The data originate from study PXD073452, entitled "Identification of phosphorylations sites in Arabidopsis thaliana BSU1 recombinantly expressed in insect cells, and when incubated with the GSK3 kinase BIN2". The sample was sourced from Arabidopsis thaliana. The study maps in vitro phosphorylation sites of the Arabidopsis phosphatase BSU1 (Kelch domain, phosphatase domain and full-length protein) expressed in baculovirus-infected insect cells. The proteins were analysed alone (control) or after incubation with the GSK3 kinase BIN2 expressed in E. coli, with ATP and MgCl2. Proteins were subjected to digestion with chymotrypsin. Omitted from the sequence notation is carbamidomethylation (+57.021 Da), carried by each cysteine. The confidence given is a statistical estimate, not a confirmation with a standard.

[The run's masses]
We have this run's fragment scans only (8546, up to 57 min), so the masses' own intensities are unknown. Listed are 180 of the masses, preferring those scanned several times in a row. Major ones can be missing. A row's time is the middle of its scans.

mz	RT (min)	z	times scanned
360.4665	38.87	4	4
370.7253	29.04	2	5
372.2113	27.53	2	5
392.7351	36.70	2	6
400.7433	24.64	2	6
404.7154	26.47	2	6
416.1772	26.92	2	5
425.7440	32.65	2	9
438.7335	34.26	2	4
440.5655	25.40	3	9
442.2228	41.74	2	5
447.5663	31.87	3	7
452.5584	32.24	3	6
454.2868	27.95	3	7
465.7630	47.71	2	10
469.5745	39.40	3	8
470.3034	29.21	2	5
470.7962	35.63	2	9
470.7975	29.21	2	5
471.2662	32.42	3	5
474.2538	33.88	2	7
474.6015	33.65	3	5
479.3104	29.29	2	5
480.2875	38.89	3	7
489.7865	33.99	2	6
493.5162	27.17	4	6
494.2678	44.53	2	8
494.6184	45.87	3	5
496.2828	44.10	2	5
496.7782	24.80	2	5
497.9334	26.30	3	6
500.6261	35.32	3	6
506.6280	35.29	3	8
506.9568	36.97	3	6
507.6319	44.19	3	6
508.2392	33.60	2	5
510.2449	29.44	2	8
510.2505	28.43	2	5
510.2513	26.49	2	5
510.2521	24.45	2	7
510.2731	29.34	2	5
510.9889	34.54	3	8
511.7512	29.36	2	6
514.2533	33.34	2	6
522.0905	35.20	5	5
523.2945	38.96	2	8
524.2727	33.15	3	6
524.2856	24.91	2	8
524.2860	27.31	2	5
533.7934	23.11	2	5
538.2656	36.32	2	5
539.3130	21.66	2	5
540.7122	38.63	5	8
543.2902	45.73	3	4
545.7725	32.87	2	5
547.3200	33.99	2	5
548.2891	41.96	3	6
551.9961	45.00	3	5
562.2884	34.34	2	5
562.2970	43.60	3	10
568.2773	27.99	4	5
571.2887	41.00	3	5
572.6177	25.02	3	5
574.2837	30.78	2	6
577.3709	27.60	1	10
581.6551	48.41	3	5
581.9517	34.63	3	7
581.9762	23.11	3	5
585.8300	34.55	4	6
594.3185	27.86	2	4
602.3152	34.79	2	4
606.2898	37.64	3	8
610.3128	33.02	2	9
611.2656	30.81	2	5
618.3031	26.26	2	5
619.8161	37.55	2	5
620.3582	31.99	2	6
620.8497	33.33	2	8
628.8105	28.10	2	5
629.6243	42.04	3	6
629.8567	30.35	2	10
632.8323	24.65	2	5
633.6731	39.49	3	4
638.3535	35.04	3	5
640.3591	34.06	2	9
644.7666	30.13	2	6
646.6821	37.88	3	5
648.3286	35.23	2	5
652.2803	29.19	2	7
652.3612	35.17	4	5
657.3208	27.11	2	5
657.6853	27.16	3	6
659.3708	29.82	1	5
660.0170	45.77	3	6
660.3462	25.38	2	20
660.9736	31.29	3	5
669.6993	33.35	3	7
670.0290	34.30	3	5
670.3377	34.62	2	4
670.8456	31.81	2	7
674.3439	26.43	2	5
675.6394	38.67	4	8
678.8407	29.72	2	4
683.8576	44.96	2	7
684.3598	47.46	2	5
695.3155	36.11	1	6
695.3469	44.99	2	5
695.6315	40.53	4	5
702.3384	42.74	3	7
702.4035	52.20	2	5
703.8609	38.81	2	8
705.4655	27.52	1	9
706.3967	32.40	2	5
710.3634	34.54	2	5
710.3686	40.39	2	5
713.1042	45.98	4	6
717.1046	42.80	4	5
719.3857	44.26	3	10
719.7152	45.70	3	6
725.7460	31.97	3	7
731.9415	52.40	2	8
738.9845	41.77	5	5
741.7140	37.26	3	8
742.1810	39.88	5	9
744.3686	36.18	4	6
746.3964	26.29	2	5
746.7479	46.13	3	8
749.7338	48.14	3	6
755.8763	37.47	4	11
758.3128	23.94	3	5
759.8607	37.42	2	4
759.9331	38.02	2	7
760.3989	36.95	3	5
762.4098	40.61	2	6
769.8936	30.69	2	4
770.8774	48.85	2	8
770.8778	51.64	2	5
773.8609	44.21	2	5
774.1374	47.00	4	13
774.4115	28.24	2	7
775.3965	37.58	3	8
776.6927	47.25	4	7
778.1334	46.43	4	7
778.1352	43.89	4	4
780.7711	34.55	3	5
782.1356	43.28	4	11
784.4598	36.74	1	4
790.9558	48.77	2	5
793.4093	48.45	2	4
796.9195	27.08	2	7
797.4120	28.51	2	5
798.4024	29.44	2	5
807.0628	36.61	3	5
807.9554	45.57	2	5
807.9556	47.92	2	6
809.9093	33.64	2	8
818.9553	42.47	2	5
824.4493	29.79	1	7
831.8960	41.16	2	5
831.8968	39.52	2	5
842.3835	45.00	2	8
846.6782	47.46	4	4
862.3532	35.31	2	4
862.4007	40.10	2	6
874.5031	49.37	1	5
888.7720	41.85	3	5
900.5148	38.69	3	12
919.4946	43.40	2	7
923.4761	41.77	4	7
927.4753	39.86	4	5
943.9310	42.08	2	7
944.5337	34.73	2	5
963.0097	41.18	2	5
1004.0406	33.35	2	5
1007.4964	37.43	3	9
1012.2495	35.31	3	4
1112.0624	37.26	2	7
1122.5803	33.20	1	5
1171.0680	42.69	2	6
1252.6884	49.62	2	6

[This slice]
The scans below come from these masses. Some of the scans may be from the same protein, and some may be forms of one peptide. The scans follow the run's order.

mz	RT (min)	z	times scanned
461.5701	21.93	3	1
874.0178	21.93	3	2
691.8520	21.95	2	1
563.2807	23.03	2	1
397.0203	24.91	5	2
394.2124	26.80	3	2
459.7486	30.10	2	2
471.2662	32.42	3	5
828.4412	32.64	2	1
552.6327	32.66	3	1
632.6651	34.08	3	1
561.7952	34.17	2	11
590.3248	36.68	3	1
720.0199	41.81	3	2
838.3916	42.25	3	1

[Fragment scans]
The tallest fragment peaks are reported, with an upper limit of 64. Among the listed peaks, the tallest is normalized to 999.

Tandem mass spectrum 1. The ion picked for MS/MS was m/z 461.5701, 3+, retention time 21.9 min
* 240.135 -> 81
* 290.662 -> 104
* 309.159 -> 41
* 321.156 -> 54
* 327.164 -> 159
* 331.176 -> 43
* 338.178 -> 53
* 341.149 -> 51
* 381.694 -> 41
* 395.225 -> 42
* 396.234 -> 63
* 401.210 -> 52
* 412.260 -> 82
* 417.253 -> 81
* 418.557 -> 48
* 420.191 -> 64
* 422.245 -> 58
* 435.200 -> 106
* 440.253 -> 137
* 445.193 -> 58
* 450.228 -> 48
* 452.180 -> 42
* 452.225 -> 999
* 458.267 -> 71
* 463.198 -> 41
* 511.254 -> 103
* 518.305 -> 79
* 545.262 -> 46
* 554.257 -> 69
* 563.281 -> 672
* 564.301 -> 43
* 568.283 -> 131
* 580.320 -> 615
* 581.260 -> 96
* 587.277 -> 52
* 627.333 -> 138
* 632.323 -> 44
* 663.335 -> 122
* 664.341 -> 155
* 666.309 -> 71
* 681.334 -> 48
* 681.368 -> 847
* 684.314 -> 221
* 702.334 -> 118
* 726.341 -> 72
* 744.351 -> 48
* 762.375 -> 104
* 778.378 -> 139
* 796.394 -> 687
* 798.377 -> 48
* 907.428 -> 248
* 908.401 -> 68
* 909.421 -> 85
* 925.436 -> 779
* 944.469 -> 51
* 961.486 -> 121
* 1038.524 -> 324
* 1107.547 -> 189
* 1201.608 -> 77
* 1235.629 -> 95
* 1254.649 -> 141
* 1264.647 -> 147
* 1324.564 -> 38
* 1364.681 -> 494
Fragment ions: b2-H2O (240.14), y4^2+ (290.66), y2-NH3 (321.16), b3-H2O (327.16), y2 (338.18), y10^3+ (418.56), y3-NH3 (435.20), b4-H2O (440.25), int. SLED (445.19), y3 (452.23), b4 (458.27), y8-NH3^2+ (511.25), y9^2+ (563.28), y4 (580.32), y10^2+ (627.33), y5-NH3 (664.34), y5 (681.37), b6-H2O (684.31), b6 (702.33), y6-H2O (778.38), y6 (796.39), y7-H2O (907.43), y7-NH3 (908.40), y7 (925.44), y8 (1038.52), y9-H2O (1107.55), b10 (1201.61), y10-H2O (1235.63)
Suggested sequence: EKSLEDTKNRY 0.99
From: Keratin, type I cytoskeletal 9 (KRT9, P35527, Homo sapiens) (or a close relative), a common contaminant

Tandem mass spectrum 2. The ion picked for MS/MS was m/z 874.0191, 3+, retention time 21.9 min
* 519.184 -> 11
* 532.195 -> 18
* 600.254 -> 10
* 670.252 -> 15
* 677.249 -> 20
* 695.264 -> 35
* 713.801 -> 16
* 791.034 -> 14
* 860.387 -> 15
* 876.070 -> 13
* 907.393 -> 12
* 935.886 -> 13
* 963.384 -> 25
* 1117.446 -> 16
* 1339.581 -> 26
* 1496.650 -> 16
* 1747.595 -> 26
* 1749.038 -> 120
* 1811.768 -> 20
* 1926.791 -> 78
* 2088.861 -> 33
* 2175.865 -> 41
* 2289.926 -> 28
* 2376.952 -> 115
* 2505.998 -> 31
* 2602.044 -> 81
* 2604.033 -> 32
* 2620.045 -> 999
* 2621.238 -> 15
Fragment ions: b7 (532.20), b8-H2O (677.25), b8 (695.26), y10 (860.39), y23^2+ (963.38), y18 (1496.65), y21 (1811.77), y24 (2088.86), y25 (2175.87), y27 (2289.93), y28 (2376.95), y29 (2506.00), parent (2620.05)
Suggested sequence: GGESGGSYGGGEEASGSGGGYGGGSGKSSHS 0.90
From: Keratin, type I cytoskeletal 9 (KRT9, P35527, Homo sapiens) (or a close relative), a common contaminant

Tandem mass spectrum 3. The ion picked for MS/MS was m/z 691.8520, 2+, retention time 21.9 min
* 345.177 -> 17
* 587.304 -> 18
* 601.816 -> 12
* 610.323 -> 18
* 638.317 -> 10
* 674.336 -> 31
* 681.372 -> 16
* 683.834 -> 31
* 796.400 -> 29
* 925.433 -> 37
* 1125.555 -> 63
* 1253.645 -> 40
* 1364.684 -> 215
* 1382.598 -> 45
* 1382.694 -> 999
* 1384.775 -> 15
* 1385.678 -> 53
The same neutral mass as scan 1, at another charge and at about the same time. Recurring here: scan 1's y5, y6 and y7.
Fragment ions: b3 (345.18), b5 (587.30), y5 (681.37), y6 (796.40), y7 (925.43), y9 (1125.56), y10 (1253.65), parent (1382.69)
Suggested sequence: EKSLEDTKNRY 0.90
From: Keratin, type I cytoskeletal 9 (KRT9, P35527, Homo sapiens) (or a close relative), a common contaminant

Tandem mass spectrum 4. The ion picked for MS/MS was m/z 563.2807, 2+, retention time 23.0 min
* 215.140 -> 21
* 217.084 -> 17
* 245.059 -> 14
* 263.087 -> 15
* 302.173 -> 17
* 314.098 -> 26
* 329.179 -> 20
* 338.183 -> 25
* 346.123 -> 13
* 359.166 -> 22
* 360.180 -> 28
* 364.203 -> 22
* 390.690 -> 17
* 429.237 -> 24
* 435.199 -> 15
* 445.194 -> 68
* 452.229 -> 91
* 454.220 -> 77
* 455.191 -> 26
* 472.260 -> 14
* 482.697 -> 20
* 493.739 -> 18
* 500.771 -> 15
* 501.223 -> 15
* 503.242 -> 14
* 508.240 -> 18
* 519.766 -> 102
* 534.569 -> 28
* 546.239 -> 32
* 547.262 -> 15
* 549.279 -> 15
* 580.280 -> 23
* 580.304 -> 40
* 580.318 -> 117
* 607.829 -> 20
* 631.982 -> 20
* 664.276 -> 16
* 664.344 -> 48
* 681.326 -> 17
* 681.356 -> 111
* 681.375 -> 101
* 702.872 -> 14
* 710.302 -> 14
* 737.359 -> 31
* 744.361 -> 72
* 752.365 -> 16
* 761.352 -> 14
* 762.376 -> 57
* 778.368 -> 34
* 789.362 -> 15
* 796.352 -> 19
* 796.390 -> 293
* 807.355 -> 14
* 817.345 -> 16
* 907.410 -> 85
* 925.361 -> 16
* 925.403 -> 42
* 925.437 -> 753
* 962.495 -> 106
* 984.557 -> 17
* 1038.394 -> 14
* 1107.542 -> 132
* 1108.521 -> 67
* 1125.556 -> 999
Against scan 1, the neutral mass is about 257.14 Da lighter. Shared peaks include scan 1's y2, y3, y4, y5, y6 and y7. Shifted by that mass: that scan's b6 to 445.19 (b4 here).
Fragment ions: int. DT (217.08), a3 (302.17), y2 (338.18), int. EDT (346.12), y3-NH3 (435.20), b4 (445.19), y3 (452.23), y7-H2O^2+ (454.22), y8^2+ (519.77), b5 (546.24), y4 (580.32), y5-NH3 (664.34), y5 (681.38), y6 (796.39), y7-H2O (907.41), y7 (925.44), parent (1125.56)
Suggested sequence: SLEDTKNRY 0.99
From: Keratin, type I cytoskeletal 9 (KRT9, P35527, Homo sapiens) (or a close relative), a common contaminant

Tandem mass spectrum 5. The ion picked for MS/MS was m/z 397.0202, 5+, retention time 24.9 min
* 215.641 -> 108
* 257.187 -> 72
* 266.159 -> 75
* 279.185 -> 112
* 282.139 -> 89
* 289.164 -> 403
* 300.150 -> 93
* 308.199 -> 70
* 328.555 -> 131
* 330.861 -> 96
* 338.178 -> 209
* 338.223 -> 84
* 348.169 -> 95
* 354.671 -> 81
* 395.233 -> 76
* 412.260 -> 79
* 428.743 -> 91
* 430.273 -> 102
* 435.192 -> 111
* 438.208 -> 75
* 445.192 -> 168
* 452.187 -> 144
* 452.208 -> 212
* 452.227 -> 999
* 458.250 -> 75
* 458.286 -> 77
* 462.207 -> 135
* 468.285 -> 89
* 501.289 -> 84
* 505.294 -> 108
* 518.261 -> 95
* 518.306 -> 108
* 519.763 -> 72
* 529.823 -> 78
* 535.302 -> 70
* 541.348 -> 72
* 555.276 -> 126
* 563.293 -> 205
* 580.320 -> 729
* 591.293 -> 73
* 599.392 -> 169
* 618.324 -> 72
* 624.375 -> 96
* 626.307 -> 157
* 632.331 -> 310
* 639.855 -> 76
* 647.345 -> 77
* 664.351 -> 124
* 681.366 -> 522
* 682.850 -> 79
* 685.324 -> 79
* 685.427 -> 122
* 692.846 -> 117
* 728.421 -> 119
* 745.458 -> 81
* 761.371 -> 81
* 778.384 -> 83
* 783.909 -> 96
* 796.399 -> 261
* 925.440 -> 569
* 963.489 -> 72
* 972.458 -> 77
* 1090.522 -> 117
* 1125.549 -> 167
Against scan 3, this peptide measures about 598.38 Da heavier. Shared peaks include that scan's y5, y6, y7 and y9.
Fragment ions: y2 (338.18), y3-NH3 (435.19), int. SLED (445.19), y3 (452.23), b5-H2O (468.29), y8^2+ (519.76), y4-NH3 (563.29), y4 (580.32), b6 (599.39), y10-H2O^2+ (618.32), y5-NH3 (664.35), y5 (681.37), y11-H2O^2+ (682.85), b7 (728.42), y6-H2O (778.38), y13^2+ (783.91), y6 (796.40), y7 (925.44), y9 (1125.55)
Suggested sequence: SKKAALEKSLEDTKNRY 0.99
From: Keratin, type I cytoskeletal 9 (KRT9, P35527, Homo sapiens) (or a close relative), a common contaminant

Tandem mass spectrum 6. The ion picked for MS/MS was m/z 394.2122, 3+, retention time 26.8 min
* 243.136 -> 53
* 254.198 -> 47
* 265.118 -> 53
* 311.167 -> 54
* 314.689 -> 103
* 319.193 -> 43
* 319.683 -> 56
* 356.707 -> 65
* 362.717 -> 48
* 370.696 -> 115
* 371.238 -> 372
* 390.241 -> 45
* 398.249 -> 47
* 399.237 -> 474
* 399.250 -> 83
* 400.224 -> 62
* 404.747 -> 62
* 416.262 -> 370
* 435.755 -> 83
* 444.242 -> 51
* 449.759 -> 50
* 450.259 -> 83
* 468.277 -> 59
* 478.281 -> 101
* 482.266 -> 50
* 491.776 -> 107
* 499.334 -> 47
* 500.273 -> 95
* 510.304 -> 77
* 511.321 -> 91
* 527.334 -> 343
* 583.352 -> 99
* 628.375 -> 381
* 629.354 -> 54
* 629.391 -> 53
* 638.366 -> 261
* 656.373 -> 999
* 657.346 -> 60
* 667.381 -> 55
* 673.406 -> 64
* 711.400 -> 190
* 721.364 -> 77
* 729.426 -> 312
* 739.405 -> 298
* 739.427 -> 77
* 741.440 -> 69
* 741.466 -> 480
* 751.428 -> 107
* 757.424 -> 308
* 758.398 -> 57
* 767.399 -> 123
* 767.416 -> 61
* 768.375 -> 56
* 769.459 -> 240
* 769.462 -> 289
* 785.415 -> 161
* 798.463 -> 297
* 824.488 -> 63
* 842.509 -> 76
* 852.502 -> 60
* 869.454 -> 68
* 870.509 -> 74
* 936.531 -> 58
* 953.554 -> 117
Fragment ions: y2-H2O (265.12), b5-H2O^2+ (319.68), a3 (371.24), b3 (399.24), b7^2+ (449.76), a4 (499.33), b8^2+ (500.27), b4-NH3 (510.30), b4 (527.33), a5 (628.38), b5-H2O (638.37), b5 (656.37), a6 (741.47), b6 (769.46)
Suggested sequence: RLEKEIETY 0.99
From: Keratin, type I cytoskeletal 9 (KRT9, P35527, Homo sapiens) (or a close relative), a common contaminant

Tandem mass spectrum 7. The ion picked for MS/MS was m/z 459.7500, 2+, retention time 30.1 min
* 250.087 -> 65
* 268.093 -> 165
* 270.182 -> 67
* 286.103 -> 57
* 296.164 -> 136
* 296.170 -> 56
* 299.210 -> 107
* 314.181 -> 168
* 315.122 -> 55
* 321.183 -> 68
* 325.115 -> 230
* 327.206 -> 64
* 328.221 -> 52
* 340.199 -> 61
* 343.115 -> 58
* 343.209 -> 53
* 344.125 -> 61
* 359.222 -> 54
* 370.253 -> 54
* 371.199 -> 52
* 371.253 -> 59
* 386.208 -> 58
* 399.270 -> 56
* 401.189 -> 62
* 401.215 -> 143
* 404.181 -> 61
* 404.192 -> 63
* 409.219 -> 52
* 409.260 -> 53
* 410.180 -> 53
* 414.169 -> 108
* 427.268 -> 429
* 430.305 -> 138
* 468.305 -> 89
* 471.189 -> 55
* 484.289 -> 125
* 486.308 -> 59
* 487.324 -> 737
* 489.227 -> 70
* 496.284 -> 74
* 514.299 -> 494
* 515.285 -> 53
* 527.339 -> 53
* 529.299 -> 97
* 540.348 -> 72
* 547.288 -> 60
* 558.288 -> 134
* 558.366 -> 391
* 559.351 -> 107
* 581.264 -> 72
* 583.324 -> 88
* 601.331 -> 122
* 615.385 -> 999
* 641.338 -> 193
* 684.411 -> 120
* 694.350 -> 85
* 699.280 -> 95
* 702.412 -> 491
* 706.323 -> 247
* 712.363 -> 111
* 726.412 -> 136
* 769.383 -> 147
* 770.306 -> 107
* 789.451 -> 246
Fragment ions: b3-H2O (286.10), int. GKI (299.21), int. GAGK (314.18), b5-H2O (414.17), y4 (430.31), b6-H2O (471.19), y5 (487.32), y6 (558.37), y7 (615.39), y8-H2O (684.41), y8 (702.41), b8-H2O (712.36), b9-H2O (769.38), y9 (789.45)
Suggested sequence: ESSGAGKIGL 0.99
From: Keratin, type I cytoskeletal 9 (KRT9, P35527, Homo sapiens) (or a close relative), a common contaminant

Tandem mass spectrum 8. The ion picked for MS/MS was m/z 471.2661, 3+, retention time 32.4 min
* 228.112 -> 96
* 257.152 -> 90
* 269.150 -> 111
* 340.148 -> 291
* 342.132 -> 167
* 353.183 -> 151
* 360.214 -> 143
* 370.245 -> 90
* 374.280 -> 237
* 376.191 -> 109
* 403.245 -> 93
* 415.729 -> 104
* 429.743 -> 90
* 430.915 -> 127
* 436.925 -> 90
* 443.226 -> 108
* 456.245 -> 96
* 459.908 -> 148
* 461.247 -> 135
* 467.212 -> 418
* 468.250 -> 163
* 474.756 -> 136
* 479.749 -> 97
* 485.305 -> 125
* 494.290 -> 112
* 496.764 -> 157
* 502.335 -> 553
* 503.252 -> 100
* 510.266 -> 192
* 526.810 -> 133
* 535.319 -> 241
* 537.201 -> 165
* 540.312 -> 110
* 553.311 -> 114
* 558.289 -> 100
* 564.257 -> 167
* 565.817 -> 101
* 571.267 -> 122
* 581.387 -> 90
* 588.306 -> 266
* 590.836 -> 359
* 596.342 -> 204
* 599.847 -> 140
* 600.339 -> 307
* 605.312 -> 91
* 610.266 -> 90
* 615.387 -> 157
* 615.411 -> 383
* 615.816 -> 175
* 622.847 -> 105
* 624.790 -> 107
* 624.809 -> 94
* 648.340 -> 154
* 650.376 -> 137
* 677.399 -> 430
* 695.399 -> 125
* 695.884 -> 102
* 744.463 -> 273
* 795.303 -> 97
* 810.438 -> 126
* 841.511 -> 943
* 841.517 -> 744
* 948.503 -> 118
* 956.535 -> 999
Fragment ions: none
Suggested sequence: no peptide assigned

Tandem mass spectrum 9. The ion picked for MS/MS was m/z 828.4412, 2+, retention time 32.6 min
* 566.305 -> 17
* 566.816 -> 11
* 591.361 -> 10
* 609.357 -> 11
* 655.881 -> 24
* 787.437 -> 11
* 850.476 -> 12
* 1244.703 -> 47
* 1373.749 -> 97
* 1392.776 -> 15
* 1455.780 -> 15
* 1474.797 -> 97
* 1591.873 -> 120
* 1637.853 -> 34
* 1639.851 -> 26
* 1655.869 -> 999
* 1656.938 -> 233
Fragment ions: b9^2+ (566.31), b10 (1244.70), b11 (1373.75), b12 (1474.80), parent (1655.87)
Suggested sequence: SIKM[+15.9949]RLEKEIETY 0.90
From: Keratin, type I cytoskeletal 9 (KRT9, P35527, Homo sapiens) (or a close relative), a common contaminant

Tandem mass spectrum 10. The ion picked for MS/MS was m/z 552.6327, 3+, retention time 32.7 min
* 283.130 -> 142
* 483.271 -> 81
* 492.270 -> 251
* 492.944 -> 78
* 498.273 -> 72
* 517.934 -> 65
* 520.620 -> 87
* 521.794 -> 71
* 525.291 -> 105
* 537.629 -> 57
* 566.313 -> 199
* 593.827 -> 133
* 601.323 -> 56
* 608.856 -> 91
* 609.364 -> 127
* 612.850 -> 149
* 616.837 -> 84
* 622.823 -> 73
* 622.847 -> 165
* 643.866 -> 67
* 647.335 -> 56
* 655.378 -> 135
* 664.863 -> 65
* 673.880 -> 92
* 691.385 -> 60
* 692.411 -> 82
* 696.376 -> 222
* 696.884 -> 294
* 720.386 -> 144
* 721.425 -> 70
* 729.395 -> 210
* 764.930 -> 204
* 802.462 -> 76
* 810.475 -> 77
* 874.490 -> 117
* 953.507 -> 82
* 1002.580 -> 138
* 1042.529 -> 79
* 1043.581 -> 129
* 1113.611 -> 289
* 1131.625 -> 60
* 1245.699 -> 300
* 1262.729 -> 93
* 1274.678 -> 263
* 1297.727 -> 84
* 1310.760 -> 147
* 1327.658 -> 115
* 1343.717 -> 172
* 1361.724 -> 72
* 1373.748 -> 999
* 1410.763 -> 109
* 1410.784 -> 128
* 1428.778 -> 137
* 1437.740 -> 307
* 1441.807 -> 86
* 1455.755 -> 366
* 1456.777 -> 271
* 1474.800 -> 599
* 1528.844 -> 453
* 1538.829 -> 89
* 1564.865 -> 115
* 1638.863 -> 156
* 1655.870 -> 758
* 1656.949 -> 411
Same neutral mass as scan 9, at another charge and at about the same time. The peaks in common include scan 9's b9^2+, b11 and b12.
Fragment ions: y2 (283.13), b9^2+ (566.31), b12-NH3^2+ (729.40), b7 (874.49), b8 (1002.58), b9-H2O (1113.61), b9 (1131.63), y10 (1327.66), b11 (1373.75), y11-H2O (1437.74), y11 (1455.76), b12-H2O (1456.78), b12 (1474.80), parent (1655.87)
Suggested sequence: SIKM[+15.9949]RLEKEIETY 0.99
From: Keratin, type I cytoskeletal 9 (KRT9, P35527, Homo sapiens) (or a close relative), a common contaminant

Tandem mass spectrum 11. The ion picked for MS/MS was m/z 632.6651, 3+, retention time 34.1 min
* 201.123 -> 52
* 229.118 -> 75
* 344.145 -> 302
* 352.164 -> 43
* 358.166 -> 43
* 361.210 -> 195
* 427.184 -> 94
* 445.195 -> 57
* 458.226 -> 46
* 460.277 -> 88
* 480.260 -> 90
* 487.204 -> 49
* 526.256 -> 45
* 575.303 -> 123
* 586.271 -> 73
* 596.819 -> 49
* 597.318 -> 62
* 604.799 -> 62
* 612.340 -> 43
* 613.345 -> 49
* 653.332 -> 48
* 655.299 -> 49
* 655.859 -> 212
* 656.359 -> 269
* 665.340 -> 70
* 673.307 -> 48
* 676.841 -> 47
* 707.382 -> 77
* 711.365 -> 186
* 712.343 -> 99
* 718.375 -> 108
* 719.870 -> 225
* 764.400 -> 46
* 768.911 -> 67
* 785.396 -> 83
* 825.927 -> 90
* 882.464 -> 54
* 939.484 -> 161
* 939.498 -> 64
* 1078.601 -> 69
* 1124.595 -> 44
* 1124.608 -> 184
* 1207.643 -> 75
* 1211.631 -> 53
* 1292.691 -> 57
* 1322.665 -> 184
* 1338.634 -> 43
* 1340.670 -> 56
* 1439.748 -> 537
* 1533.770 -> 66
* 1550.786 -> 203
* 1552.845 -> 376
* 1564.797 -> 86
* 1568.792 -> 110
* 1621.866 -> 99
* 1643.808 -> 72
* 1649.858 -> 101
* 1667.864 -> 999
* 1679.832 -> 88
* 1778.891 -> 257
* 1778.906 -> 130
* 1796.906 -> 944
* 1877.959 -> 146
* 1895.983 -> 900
Fragment ions: none
Suggested sequence: no confident match

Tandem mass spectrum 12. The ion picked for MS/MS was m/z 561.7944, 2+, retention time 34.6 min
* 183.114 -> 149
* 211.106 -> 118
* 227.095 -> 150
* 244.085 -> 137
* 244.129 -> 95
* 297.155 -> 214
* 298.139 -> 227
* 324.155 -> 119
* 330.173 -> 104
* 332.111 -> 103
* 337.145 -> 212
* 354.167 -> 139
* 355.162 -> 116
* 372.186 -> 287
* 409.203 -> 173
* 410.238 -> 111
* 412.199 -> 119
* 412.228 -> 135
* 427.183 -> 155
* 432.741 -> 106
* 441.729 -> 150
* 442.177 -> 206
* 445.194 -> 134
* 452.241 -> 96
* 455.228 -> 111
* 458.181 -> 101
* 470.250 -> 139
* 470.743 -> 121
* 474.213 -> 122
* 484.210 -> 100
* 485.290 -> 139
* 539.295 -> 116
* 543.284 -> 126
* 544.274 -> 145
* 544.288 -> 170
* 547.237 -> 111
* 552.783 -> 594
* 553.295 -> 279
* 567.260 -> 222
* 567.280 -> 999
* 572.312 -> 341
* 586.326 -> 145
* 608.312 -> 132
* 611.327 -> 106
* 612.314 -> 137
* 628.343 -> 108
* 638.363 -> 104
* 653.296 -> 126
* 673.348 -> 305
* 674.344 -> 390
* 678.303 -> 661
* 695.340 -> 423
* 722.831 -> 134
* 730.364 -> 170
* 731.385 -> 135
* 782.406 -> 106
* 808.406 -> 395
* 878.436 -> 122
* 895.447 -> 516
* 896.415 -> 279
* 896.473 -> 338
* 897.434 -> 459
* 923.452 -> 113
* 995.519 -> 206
Fragment ions: none
Suggested sequence: none found

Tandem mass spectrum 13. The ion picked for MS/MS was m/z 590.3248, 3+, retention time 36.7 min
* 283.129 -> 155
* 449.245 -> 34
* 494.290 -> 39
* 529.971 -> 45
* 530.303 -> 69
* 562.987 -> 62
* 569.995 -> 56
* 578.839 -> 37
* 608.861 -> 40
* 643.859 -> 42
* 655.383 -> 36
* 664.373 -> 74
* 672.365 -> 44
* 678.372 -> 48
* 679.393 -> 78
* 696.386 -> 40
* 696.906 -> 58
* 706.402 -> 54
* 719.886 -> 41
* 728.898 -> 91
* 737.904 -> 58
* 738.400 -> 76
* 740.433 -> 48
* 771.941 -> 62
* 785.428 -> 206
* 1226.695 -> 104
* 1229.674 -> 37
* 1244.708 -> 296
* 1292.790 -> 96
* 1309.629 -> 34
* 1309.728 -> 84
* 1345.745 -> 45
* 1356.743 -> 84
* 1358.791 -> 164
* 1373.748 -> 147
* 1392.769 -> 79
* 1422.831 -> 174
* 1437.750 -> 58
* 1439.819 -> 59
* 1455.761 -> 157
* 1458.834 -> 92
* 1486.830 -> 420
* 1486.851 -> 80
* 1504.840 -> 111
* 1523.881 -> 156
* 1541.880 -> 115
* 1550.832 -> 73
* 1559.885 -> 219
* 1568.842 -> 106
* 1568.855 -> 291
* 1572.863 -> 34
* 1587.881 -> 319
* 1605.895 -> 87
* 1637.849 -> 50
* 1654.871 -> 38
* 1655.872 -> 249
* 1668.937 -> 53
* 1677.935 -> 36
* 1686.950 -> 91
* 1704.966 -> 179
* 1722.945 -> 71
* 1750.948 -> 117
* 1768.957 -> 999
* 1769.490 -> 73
Relative to scan 10, the neutral mass is about 113.08 Da heavier. Recurring here: that scan's y2 and y11. Moved by the same mass: scan 10's b9 to 1244.71 (b10 here), b11 to 1486.83 (b12 here), b12 to 1587.88 (b13 here).
Fragment ions: y2 (283.13), b8^2+ (494.29), b11^2+ (679.39), b13-H2O^2+ (785.43), b10-H2O (1226.70), b10 (1244.71), y10-H2O (1309.63), b12-CH4SO (1422.83), y11-H2O (1437.75), y11 (1455.76), a12 (1458.83), b12 (1486.83), y12-CH4SO (1504.84), b13-CH4SO (1523.88), y12-H2O (1550.83), a13 (1559.89), y12 (1568.84), b13 (1587.88), y13-H2O (1637.85), y13 (1655.87), parent (1768.96)
Suggested sequence: LSIKM[+15.9949]RLEKEIETY 0.99
From: Keratin, type I cytoskeletal 9 (KRT9, P35527, Homo sapiens) (or a close relative), a common contaminant

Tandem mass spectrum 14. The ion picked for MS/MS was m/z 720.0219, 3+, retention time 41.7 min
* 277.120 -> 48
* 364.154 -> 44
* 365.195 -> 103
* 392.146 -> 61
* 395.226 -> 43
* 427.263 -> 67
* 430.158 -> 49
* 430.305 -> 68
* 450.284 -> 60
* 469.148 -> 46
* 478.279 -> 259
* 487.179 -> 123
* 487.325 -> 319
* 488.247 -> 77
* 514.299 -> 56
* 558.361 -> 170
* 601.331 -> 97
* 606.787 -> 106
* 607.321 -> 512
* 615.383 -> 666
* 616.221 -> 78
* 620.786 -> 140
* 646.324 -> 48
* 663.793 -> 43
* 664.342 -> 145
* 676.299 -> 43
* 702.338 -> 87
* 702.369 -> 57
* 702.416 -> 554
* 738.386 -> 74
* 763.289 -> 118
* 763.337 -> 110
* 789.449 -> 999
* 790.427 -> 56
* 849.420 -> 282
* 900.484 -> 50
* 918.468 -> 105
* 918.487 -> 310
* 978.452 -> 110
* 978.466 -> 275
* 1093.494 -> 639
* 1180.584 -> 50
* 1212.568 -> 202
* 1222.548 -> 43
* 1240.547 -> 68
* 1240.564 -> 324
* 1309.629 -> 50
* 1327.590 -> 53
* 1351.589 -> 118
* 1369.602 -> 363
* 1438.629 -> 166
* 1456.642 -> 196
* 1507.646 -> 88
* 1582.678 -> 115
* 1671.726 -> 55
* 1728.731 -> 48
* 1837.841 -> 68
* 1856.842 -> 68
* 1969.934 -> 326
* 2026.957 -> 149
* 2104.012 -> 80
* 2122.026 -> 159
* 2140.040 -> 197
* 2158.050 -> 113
Compared with scan 7, this peptide measures about 1239.56 Da heavier. Shared peaks include that scan's y4, y5, y6, y7, y8 and y9.
Fragment ions: int. FE (277.12), int. FES (364.15), b3 (365.20), int. EDF (392.15), y9^2+ (395.23), int. GQED (430.16), y4 (430.31), a4 (450.28), b4 (478.28), y5 (487.33), y6 (558.36), b5 (607.32), y7 (615.38), b11^2+ (620.79), b6-H2O (646.32), b6 (664.34), b12-H2O^2+ (676.30), y8 (702.42), b14-H2O^2+ (763.34), y9 (789.45), b8 (849.42), y10-H2O (900.48), y10 (918.49), b9 (978.47), b10 (1093.49), y12 (1180.58), a11 (1212.57), b11-H2O (1222.55), b11 (1240.56), y13 (1309.63), b12-H2O (1351.59), b12 (1369.60), b13-H2O (1438.63), b13 (1456.64), b15-H2O (1582.68), b16 (1671.73), b17 (1728.73), b18 (1856.84), b19 (1969.93), b20 (2026.96), parent (2158.05)
Suggested sequence: HNLLEGGQEDFESSGAGKIGL 0.99
From: Keratin, type I cytoskeletal 9 (KRT9, P35527, Homo sapiens) (or a close relative), a common contaminant

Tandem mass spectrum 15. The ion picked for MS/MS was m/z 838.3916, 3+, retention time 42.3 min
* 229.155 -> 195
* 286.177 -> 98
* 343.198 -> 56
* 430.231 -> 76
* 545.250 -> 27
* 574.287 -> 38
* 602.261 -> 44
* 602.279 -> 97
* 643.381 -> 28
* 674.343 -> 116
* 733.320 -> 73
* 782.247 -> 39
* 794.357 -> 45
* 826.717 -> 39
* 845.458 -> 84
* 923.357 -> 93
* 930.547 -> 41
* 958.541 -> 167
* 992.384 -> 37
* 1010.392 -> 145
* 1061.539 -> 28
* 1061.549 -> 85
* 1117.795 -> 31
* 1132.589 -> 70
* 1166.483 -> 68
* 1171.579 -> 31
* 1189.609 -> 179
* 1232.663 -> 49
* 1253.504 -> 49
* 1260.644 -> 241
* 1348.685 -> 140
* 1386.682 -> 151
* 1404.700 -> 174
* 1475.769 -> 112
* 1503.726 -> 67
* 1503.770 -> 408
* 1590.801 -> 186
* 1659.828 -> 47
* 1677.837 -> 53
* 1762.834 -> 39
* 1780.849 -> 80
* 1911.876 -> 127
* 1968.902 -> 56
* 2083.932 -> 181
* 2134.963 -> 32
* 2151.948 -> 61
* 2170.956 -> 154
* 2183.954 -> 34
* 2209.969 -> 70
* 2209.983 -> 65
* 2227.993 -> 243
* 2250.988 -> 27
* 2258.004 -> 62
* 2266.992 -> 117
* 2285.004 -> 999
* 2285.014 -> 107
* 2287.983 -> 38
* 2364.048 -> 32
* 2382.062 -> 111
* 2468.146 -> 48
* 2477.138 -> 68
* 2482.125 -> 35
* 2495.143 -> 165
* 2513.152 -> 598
Fragment ions: none
Suggested sequence: unidentified

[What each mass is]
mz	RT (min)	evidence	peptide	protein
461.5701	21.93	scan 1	EKSLEDTKNRY	KRT9 of Homo sapiens (or a close relative), a contaminant
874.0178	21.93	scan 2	GGESGGSYGGGEEASGSGGGYGGGSGKSSHS	KRT9 of Homo sapiens (or a close relative), a contaminant
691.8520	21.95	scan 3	EKSLEDTKNRY	KRT9 of Homo sapiens (or a close relative), a contaminant
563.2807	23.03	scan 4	SLEDTKNRY	KRT9 of Homo sapiens (or a close relative), a contaminant
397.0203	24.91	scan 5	SKKAALEKSLEDTKNRY	KRT9 of Homo sapiens (or a close relative), a contaminant
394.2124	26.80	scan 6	RLEKEIETY	KRT9 of Homo sapiens (or a close relative), a contaminant
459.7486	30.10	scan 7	ESSGAGKIGL	KRT9 of Homo sapiens (or a close relative), a contaminant
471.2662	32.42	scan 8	unknown	-
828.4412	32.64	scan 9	SIKM[+15.9949]RLEKEIETY	KRT9 of Homo sapiens (or a close relative), a contaminant
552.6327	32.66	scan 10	SIKM[+15.9949]RLEKEIETY	KRT9 of Homo sapiens (or a close relative), a contaminant
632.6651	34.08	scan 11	unknown	-
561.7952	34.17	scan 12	unknown	-
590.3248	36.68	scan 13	LSIKM[+15.9949]RLEKEIETY	KRT9 of Homo sapiens (or a close relative), a contaminant
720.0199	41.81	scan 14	HNLLEGGQEDFESSGAGKIGL	KRT9 of Homo sapiens (or a close relative), a contaminant
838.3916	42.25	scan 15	unknown	-

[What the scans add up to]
- Scans 1, 2, 3, 4, 5, 6, 7, 9, 10, 13 and 14: 9 peptides of Keratin, type I cytoskeletal 9 (KRT9, P35527, Homo sapiens), a common contaminant. These scans cover residues 389-405, 441-475 and 593-623 of its 623 residues.